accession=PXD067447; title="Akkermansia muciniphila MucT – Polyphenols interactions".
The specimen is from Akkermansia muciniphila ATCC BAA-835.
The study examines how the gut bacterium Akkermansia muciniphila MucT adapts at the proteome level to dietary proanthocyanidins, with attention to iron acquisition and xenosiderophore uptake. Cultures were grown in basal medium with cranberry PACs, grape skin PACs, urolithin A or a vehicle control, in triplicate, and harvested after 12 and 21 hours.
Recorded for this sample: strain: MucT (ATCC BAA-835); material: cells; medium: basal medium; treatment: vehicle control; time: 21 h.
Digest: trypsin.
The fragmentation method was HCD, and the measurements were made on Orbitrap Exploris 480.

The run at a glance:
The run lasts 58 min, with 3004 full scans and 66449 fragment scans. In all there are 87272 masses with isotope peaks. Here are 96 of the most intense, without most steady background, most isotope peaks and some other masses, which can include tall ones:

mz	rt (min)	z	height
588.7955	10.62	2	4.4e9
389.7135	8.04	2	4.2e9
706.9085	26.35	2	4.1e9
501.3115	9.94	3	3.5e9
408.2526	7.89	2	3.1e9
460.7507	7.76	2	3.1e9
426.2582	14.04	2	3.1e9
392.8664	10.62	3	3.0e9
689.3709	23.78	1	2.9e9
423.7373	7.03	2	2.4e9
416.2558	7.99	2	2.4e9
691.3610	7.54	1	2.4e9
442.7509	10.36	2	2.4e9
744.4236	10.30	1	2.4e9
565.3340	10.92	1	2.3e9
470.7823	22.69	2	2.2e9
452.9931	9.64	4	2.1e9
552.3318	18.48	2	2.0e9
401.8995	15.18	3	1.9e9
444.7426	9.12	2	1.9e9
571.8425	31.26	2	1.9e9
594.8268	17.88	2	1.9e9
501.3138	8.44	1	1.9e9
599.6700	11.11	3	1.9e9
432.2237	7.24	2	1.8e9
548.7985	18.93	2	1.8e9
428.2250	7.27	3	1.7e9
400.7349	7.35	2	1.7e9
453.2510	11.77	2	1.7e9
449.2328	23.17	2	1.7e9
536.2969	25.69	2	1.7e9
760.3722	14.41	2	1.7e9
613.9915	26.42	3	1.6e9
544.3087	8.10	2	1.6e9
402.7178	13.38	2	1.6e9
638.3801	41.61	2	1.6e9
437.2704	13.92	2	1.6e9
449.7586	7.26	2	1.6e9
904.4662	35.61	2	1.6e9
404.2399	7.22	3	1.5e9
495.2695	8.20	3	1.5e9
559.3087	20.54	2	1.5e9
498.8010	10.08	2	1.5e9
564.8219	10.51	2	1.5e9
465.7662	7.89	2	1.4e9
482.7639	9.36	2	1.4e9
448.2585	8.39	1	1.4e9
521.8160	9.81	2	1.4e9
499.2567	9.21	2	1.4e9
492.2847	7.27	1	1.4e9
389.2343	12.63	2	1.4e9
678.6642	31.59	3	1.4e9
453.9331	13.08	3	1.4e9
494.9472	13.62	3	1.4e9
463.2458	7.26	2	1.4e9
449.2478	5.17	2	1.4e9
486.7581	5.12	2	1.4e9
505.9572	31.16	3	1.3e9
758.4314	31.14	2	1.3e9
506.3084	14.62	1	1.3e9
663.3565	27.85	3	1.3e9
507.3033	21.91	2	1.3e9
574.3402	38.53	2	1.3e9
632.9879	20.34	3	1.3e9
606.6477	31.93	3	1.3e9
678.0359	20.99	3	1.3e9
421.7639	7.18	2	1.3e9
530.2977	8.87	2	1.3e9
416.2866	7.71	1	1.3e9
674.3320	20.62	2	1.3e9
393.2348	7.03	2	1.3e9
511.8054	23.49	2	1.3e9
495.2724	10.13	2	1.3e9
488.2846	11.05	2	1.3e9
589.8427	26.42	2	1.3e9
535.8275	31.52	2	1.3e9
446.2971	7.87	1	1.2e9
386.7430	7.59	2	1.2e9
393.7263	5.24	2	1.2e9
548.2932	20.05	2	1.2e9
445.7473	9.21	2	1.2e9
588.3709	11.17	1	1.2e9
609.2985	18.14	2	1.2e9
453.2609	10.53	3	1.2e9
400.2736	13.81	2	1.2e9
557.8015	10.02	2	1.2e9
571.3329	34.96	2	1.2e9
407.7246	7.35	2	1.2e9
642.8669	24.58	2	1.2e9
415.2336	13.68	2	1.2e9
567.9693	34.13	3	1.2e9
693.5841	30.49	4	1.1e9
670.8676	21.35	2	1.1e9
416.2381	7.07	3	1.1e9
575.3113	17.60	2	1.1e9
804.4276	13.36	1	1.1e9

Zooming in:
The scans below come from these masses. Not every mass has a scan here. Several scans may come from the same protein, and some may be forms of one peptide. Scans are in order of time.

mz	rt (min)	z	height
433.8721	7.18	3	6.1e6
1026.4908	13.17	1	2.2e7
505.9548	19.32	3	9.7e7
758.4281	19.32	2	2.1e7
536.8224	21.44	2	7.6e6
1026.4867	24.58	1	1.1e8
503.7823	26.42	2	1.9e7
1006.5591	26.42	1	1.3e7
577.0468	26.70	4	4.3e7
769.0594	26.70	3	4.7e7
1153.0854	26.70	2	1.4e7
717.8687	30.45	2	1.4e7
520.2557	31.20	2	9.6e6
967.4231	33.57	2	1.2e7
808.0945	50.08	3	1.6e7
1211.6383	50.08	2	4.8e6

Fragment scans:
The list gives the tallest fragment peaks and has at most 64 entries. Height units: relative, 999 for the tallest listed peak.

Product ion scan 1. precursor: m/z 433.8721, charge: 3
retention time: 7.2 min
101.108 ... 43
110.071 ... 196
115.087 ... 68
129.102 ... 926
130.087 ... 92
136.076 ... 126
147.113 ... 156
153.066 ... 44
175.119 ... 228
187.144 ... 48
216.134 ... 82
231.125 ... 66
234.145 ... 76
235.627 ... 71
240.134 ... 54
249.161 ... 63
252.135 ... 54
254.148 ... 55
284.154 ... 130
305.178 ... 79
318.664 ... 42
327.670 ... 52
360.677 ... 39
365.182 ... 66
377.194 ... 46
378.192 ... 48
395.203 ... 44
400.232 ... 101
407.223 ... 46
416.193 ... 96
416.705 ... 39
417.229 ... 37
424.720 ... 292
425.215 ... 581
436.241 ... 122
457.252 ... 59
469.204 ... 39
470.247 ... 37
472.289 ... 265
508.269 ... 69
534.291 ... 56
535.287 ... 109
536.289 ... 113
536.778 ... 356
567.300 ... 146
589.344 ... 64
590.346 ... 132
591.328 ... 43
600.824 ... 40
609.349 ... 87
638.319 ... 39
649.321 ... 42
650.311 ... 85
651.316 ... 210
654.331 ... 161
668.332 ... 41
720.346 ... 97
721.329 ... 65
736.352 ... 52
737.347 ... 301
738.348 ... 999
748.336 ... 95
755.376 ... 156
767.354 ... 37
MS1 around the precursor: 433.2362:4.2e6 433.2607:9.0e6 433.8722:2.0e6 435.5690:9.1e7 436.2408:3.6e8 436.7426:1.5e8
Candidate: unassigned

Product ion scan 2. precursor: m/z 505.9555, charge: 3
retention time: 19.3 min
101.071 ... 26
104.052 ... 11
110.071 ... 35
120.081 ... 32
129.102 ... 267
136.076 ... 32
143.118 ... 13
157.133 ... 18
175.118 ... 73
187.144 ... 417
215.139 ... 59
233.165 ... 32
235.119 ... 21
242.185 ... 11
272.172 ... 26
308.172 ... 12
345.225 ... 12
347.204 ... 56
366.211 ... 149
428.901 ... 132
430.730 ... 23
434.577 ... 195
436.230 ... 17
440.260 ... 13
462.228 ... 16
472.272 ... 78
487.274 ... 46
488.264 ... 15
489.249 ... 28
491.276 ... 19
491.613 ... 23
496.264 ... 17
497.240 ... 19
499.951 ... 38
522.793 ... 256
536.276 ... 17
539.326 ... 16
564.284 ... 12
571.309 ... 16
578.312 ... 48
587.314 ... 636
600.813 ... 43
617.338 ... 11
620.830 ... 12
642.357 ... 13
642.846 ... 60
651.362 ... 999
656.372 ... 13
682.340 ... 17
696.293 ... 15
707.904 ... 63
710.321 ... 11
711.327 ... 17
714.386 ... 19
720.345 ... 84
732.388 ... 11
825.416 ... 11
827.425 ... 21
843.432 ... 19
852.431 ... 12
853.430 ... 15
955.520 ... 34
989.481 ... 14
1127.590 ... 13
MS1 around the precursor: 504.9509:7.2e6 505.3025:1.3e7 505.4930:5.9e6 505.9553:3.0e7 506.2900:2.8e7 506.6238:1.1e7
Candidate: TLKEALELRDTAR - 99%
Source protein: Oxidoreductase domain protein (Amuc_2166, B2UPU5)
Peaks accounted for:
651.362: y11++
587.314: y10++
187.144: a2
522.793: y9++
434.577: y11+++
366.211: y6++
472.272: b4
175.118: y1
707.904: y12++
642.846: y11-NH3++
215.139: b2
347.204: y3
578.312: y10-H2O++
487.274: y8++
499.951: prec-H2O+++
430.730: y7++
843.432: y7-NH3
714.386: y6-NH3
462.228: y4
642.357: y11-H2O++
242.185: int LK
Likely also present: HGIPMCGVPHHSAEGYIGR (4+, m/z 505.24): b3 308.172, y3 345.225, b7 696.293, y9 989.481

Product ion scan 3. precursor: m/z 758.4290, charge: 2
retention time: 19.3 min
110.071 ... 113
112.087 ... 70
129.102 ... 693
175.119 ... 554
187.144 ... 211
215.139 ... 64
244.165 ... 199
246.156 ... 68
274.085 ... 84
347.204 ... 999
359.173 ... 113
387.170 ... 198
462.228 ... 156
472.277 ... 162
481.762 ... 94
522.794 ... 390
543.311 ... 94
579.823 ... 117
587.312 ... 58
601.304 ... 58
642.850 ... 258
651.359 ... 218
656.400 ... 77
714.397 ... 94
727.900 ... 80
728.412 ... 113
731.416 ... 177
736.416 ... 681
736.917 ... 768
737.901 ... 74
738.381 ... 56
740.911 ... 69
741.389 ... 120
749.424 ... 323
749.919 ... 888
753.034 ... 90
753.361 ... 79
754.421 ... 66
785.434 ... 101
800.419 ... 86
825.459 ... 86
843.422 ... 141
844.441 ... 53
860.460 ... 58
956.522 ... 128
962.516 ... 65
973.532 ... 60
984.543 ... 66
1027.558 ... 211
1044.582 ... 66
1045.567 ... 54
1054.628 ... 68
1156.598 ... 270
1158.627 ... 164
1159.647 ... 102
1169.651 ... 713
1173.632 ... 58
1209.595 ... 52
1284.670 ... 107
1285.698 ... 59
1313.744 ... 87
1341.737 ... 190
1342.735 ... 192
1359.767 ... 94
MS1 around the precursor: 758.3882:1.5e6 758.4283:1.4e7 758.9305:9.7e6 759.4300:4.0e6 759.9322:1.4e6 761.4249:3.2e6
The same neutral mass as scan 2, at another charge and at about the same time. Recurring here: scan 2's b2, b4, y1, y3, y4, y9++, y10++ and y11++.
Candidate: TLKEALELRDTAR - 99%
Source protein: Oxidoreductase domain protein (Amuc_2166, B2UPU5)
Peaks accounted for:
347.204: y3
749.919: prec-NH3++
1169.651: b10
175.119: y1
522.794: y9++
749.424: prec-H2O++
1156.598: y10-NH3
642.850: y11-NH3++
651.359: y11++
1027.558: y9-NH3
187.144: a2
1342.735: b12 isotope
1341.737: b12
731.416: y6
472.277: b4
462.228: y4
843.422: y7-NH3
956.522: y8-NH3
785.434: b7
714.397: y6-NH3
543.311: b5
1313.744: a12
656.400: b6
112.087: immonium R-NH3
1054.628: b9
246.156: y2
1044.582: y9
215.139: b2
973.532: y8
1173.632: y10
587.312: y10++
860.460: y7
601.304: y5-NH3

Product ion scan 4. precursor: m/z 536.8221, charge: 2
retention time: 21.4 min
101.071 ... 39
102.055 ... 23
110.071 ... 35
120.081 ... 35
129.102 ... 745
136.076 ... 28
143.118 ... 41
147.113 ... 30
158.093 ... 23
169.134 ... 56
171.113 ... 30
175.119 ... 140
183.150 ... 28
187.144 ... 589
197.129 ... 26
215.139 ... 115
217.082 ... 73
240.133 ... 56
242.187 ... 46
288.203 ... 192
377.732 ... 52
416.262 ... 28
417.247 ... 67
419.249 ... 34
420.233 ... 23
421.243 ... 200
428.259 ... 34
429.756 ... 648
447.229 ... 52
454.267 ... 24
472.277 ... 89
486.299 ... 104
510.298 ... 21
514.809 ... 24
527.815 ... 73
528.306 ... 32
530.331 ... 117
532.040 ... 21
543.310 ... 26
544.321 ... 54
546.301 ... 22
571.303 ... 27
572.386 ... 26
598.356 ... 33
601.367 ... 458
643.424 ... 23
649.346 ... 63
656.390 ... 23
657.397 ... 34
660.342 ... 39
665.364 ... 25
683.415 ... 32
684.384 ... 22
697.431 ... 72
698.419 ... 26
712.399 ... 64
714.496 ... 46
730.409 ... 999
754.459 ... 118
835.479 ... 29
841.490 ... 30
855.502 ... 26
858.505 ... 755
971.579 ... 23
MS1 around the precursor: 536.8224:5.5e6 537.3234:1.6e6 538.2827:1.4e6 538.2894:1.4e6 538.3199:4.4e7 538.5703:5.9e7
Against scan 3, the neutral mass is about 443.21 Da lighter. The peaks in common include scan 3's b2, b4, b5, b6 and y1. Moved by the same mass: that scan's y6 to 288.203 (y2 here), y7 to 417.247 (y3 here), y8 to 530.331 (y4 here), y9 to 601.367 (y5 here), y10 to 730.409 (y6 here).
Candidate: TLKEALELR - 99%
Source protein: Oxidoreductase domain protein (Amuc_2166, B2UPU5)
Peaks accounted for:
730.409: y6
858.505: y7
429.756: y7++
187.144: a2
601.367: y5
421.243: y7-NH3++
288.203: y2
175.119: y1
530.331: y4
215.139: b2
486.299: y8++
472.277: b4
527.815: prec-H2O++
417.247: y3
712.399: y6-H2O
242.187: int LK
528.306: prec-NH3++
543.310: b5
197.129: b2-H2O
454.267: b4-H2O
971.579: y8
102.055: immonium E
656.390: b6
158.093: y1-NH3

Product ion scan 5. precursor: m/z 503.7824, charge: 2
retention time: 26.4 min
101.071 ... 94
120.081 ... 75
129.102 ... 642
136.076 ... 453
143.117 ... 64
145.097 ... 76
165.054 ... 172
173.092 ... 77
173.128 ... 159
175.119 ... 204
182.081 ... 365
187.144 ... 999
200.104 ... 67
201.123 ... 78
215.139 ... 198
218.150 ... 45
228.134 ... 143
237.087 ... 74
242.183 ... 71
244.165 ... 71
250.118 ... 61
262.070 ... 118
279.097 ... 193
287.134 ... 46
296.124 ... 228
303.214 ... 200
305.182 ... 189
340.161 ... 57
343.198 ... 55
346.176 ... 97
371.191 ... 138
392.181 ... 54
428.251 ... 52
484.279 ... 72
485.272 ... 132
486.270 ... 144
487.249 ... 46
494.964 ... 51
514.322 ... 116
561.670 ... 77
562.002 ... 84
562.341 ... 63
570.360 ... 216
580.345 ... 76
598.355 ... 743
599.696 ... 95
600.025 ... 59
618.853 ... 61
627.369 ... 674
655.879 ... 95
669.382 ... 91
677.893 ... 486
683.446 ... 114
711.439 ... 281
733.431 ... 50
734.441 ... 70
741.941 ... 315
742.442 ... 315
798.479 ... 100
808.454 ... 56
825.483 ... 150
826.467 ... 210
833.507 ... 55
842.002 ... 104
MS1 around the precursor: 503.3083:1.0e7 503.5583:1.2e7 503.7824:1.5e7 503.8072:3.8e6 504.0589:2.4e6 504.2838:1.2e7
Candidate: KVAEGILNY - 99%
Source protein: Oxidoreductase domain protein (Amuc_2166, B2UPU5)
Peaks accounted for:
598.355: b6
136.076: immonium Y
182.081: y1
711.439: b7
296.124: y2
570.360: a6
279.097: y2-NH3
825.483: b8
371.191: int AEGI
485.272: b5
683.446: a7
580.345: b6-H2O
808.454: b8-NH3
392.181: y3-NH3
428.251: b4

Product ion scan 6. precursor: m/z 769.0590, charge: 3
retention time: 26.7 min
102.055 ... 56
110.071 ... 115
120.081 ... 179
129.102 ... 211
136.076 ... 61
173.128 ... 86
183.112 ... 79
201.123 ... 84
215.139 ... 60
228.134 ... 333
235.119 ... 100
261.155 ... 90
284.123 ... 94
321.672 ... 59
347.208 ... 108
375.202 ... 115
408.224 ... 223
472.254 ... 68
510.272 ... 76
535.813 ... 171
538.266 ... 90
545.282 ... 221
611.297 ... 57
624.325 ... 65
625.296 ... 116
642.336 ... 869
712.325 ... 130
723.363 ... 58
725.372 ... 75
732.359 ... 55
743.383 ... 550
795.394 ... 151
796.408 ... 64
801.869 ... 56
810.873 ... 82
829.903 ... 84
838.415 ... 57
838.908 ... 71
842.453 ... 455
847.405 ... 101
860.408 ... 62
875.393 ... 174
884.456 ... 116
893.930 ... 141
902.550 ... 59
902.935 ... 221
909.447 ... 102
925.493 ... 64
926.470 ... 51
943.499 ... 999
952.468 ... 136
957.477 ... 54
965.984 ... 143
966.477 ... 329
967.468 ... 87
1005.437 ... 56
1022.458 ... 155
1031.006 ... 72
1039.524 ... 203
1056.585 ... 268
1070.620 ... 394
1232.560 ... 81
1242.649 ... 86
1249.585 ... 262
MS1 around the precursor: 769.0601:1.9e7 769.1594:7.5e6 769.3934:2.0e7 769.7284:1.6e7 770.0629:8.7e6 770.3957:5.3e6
Candidate: AGVFYKENGPGEITVTPHFGGK - 99%
Source protein: Oxidoreductase domain protein (Amuc_2166, B2UPU5)
Peaks accounted for:
943.499: y9
642.336: y6
743.383: y7
842.453: y8
228.134: b3
966.477: b9
1056.585: y10
1249.585: b12
408.224: y4
545.282: y5
129.102: y1-H2O
1039.524: y19++
120.081: immonium F
965.984: y18++
625.296: b12++
884.456: y17++
375.202: b4
110.071: immonium H
347.208: a4
909.447: b8
235.119: int PH
284.123: int PGE
261.155: y3
538.266: b5
173.128: int TV-CO
1242.649: y12
201.123: int TV
1232.560: b12-NH3
183.112: int TV-H2O
510.272: a5
725.372: y7-H2O
1031.006: y19-NH3++
472.254: y9++
925.493: y9-H2O
136.076: immonium Y
215.139: int IT
321.672: y6++
723.363: b14-H2O++
102.055: immonium E
732.359: b14++
957.477: y18-NH3++
926.470: y9-NH3

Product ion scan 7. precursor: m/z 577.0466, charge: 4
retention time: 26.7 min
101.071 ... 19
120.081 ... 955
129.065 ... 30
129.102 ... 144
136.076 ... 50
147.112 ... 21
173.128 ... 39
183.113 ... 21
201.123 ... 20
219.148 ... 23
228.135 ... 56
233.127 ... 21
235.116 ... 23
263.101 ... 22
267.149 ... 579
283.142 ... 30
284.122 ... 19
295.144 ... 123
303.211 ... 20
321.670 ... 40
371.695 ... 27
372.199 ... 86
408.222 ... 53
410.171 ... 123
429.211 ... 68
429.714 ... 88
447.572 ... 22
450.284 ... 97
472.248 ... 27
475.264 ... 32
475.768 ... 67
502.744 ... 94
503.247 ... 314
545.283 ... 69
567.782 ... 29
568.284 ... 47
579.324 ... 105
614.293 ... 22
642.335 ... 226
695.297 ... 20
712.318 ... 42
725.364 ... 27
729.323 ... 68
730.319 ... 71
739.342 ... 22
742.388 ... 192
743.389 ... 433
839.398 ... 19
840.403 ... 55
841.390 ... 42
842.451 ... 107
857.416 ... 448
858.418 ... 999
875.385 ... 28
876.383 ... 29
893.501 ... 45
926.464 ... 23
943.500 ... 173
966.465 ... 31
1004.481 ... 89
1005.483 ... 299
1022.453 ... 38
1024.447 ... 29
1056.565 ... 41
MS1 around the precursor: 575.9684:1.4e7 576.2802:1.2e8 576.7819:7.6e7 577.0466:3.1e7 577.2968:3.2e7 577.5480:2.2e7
Same neutral mass as scan 6, at another charge and at about the same time. Shared peaks include that scan's y5, y6, y6++, y7, y8, y9, y9++ and y10.
Candidate: AGVFYKENGPGEITVTPHFGGK - 99%
Source protein: Oxidoreductase domain protein (Amuc_2166, B2UPU5)
Peaks accounted for:
120.081: immonium F
743.389: y7
642.335: y6
943.500: y9
129.102: y1-H2O
842.451: y8
372.199: y7++
545.283: y5
429.211: int KENG
228.135: b3
408.222: y4
136.076: immonium Y
1056.565: y10
321.670: y6++
966.465: b9
129.065: b2
725.364: y7-H2O
472.248: y9++
926.464: y9-NH3
147.112: y1
284.122: int PGE
101.071: a2
Likely also present: FFDYEFRK (2+, m/z 576.28): b2 295.144, y2 303.211, b3 410.171, y3 450.284, y4 579.324, y5 742.388, y6 857.416, y7 1004.481

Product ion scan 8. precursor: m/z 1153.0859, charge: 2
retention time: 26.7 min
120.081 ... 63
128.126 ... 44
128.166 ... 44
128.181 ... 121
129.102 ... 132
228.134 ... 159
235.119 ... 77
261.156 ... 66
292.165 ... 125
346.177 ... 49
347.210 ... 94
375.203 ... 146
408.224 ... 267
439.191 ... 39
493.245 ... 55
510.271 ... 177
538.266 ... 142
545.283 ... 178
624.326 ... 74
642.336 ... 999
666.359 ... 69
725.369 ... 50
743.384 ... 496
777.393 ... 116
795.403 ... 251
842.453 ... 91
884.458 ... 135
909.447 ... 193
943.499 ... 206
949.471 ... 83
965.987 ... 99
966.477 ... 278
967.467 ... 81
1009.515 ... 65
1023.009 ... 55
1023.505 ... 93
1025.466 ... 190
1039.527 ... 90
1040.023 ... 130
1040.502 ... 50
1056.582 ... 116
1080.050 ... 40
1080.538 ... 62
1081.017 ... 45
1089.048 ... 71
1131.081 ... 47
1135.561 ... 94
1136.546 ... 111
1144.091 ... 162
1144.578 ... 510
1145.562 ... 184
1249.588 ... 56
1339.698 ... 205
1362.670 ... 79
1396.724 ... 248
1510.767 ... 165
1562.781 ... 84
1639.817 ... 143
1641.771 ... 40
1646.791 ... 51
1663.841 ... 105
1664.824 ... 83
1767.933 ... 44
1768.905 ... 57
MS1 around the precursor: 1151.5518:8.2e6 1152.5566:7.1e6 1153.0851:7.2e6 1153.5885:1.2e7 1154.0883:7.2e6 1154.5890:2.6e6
Same neutral mass as scan 7, at another charge and at about the same time. Recurring here: that scan's b9, y4, y5, y6, y7, y8, y9 and y10.
Candidate: AGVFYKENGPGEITVTPHFGGK - 99%
Source protein: Oxidoreductase domain protein (Amuc_2166, B2UPU5)
Peaks accounted for:
642.336: y6
1144.578: prec-NH3++
743.384: y7
966.477: b9
408.224: y4
795.403: b7
1396.724: y14
943.499: y9
1339.698: y13
909.447: b8
545.283: y5
510.271: a5
1510.767: y15
228.134: b3
375.203: b4
1639.817: y16
538.266: b5
884.458: y17++
129.102: y1-H2O
1040.023: y19++ isotope
292.165: int YK
1056.582: y10
777.393: b7-H2O
1663.841: b16
965.987: y18++
347.210: a4
1023.505: b19++ isotope
842.453: y8
1039.527: y19++
1562.781: b15
949.471: b18++
1362.670: b13
235.119: int PH
1089.048: y20++
666.359: b6
261.156: y3
120.081: immonium F
1080.538: y20-NH3++
1249.588: b12
1023.009: b19++
725.369: y7-H2O

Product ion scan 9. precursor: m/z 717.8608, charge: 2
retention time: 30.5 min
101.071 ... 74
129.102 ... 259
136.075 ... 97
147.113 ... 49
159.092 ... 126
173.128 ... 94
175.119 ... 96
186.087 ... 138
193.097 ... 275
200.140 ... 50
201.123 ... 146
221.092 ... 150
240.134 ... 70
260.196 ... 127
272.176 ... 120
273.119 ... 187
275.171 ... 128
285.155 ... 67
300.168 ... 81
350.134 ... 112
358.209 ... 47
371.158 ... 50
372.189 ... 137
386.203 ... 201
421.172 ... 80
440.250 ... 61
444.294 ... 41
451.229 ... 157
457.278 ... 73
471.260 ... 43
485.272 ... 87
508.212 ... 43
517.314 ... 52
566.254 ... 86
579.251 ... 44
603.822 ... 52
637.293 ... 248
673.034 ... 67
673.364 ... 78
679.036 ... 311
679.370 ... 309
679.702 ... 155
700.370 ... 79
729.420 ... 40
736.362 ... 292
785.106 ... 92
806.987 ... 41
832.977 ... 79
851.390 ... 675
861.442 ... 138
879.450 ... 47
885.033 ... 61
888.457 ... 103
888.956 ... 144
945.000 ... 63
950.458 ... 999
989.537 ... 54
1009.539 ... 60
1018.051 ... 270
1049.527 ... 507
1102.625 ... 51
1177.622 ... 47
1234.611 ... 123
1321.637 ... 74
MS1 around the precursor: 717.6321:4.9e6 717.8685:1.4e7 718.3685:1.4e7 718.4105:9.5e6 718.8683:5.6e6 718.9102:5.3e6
Candidate: LSGQVVDVADFER - 90%
Source protein: Oxidoreductase domain protein (Amuc_2166, B2UPU5)
Peaks accounted for:
950.458: y8
851.390: y7
1049.527: y9
736.362: y6
637.293: y5
386.203: b4
273.119: int SGQ
451.229: y3
201.123: b2
186.087: int GQ
372.189: int SGQV
1234.611: y11
175.119: y1
173.128: a2
485.272: b5
566.254: y4
1321.637: y12
101.071: immonium Q
457.278: a5
240.134: b3-H2O
285.155: int GQV
358.209: a4

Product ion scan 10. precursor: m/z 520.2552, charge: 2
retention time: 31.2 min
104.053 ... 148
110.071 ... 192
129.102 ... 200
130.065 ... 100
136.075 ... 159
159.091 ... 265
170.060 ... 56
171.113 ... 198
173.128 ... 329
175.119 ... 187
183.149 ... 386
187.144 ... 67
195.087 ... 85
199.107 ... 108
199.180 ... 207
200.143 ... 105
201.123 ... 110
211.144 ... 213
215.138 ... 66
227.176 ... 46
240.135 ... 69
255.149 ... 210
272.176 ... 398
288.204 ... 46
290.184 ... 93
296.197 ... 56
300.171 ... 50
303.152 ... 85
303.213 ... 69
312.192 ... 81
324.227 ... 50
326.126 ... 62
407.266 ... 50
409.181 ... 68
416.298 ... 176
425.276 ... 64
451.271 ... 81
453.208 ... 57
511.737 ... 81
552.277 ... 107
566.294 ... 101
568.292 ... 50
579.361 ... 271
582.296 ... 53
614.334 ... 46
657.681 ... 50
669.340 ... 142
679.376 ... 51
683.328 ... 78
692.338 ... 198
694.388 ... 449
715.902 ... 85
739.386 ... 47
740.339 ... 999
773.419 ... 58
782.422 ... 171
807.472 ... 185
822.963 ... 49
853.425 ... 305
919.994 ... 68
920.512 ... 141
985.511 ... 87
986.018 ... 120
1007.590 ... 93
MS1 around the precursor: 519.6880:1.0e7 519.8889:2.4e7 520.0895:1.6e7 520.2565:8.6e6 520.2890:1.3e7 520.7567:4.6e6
Candidate: WLGMVYDR - 99%
Source protein: Oxidoreductase domain protein (Amuc_2166, B2UPU5)
Peaks accounted for:
740.339: y6
272.176: a2
853.425: y7
159.091: immonium W
175.119: y1
136.075: immonium Y
104.053: immonium M
552.277: y4
511.737: prec-NH3++
453.208: y3
300.171: b2
Likely also present: TPIITVMGHVDHGKTSLLDYIRK (5+, m/z 519.69): b2 199.107, y2 303.213, b3 312.192, y3 416.298, b4 425.276, y4 579.361, y5 694.388, y6 807.472, y8 1007.590

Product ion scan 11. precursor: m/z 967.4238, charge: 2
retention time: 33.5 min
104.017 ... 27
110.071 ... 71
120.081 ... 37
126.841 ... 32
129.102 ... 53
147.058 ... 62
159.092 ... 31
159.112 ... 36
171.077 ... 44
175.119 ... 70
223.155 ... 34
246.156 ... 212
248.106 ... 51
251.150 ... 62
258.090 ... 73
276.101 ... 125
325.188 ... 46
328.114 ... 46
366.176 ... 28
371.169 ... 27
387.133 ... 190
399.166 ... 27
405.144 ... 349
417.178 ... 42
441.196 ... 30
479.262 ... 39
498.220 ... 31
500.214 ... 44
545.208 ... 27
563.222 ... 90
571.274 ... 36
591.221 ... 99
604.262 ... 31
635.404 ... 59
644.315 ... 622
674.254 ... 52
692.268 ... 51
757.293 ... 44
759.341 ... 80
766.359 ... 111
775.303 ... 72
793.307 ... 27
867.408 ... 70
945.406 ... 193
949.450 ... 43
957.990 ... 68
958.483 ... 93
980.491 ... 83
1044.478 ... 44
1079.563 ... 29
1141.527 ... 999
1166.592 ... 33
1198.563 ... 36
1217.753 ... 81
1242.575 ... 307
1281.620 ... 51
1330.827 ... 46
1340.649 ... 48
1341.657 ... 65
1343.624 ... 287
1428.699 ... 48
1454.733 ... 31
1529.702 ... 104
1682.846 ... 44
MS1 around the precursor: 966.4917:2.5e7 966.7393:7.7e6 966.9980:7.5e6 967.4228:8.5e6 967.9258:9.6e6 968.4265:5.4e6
Candidate: C(pam)TEWTTPVGEDPWDAR - 70% / something unlisted - 30%
Source protein: Oxidoreductase domain protein (Amuc_2166, B2UPU5), if the peptide is right
Peaks accounted for:
1141.527: y10
644.315: y5
405.144: b3
1242.575: y11
1343.624: y12
246.156: y2
945.406: y8
387.133: b3-H2O
276.101: b2
1529.702: y13
591.221: b4
759.341: y6
258.090: b2-H2O
775.303: b6-H2O
175.119: y1
147.058: a1
674.254: b5-H2O
248.106: a2
692.268: b5
1044.478: y9
417.178: int TEW
159.092: immonium W
498.220: int PVGED
399.166: int DPW

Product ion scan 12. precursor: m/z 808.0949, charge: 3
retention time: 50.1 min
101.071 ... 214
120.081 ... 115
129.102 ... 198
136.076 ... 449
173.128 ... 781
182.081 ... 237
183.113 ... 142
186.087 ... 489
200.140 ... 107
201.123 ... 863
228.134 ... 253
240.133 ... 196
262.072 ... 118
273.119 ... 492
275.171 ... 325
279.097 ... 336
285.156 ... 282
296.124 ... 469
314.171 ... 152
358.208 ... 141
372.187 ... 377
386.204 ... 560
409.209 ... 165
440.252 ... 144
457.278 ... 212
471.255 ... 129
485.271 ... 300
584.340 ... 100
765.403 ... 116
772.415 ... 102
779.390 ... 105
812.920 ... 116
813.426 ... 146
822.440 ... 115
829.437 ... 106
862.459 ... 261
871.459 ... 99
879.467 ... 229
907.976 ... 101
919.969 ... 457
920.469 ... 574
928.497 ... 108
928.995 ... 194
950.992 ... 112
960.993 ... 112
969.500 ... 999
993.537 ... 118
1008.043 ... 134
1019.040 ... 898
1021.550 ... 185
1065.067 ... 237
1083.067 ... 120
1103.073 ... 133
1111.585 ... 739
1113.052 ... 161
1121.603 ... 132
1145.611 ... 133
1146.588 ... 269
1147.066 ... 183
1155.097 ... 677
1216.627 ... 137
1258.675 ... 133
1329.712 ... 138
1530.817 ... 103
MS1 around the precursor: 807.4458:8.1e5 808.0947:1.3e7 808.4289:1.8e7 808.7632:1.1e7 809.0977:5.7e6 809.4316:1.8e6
Relative to scan 9, the neutral mass is about 987.56 Da heavier. Shared peaks include scan 9's b2, b4 and b5.
Candidate: LSGQVVDVADFERKVAEGILNY - 99%
Source protein: Oxidoreductase domain protein (Amuc_2166, B2UPU5)
Peaks accounted for:
969.500: y17++
1019.040: y18++
201.123: b2
173.128: a2
1111.585: y20++
1155.097: y21++
920.469: y16++ isotope
386.204: b4
273.119: int SGQ
186.087: int GQ
296.124: y2
919.969: y16++
136.076: immonium Y
372.187: int SGQV
279.097: y2-NH3
485.271: b5
285.156: int GQV
1146.588: y21-NH3++
862.459: y15++
228.134: int QV
182.081: y1
101.071: immonium Q
457.278: a5
240.133: b3-H2O
409.209: y3
314.171: int VVD
813.426: y14++ isotope
183.113: b2-H2O
358.208: a4
1103.073: y20-NH3++
1083.067: y19++
812.920: y14++
822.440: b15++
120.081: immonium F
960.993: y17-NH3++
950.992: b18++
200.140: int QV-CO
779.390: y7
584.340: b6

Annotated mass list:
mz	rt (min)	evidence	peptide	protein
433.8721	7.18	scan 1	unknown	-
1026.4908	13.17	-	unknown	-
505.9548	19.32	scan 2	TLKEALELRDTAR	Oxidoreductase domain protein (B2UPU5)
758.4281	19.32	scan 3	TLKEALELRDTAR	Oxidoreductase domain protein (B2UPU5)
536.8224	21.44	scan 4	TLKEALELR	Oxidoreductase domain protein (B2UPU5)
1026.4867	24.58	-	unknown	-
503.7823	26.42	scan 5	KVAEGILNY	Oxidoreductase domain protein (B2UPU5)
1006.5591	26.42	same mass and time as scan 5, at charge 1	KVAEGILNY	Oxidoreductase domain protein (B2UPU5)
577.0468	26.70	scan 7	AGVFYKENGPGEITVTPHFGGK	Oxidoreductase domain protein (B2UPU5)
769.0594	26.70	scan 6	AGVFYKENGPGEITVTPHFGGK	Oxidoreductase domain protein (B2UPU5)
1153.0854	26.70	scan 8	AGVFYKENGPGEITVTPHFGGK	Oxidoreductase domain protein (B2UPU5)
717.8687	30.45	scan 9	LSGQVVDVADFER	Oxidoreductase domain protein (B2UPU5)
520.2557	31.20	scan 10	WLGMVYDR	Oxidoreductase domain protein (B2UPU5)
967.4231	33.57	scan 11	C(pam)TEWTTPVGEDPWDAR (uncertain)	Oxidoreductase domain protein (B2UPU5), if the peptide is right
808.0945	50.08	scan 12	LSGQVVDVADFERKVAEGILNY	Oxidoreductase domain protein (B2UPU5)
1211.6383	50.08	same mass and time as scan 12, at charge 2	LSGQVVDVADFERKVAEGILNY	Oxidoreductase domain protein (B2UPU5)

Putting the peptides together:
- Scans 2, 3, 4, 5, 6, 7, 8, 9, 10 and 12: 7 peptides of Oxidoreductase domain protein (Amuc_2166, B2UPU5). These scans cover residues 111-123, 260-267, 336-357 and 419-440 of its 440 residues. Scan 11 may belong here too.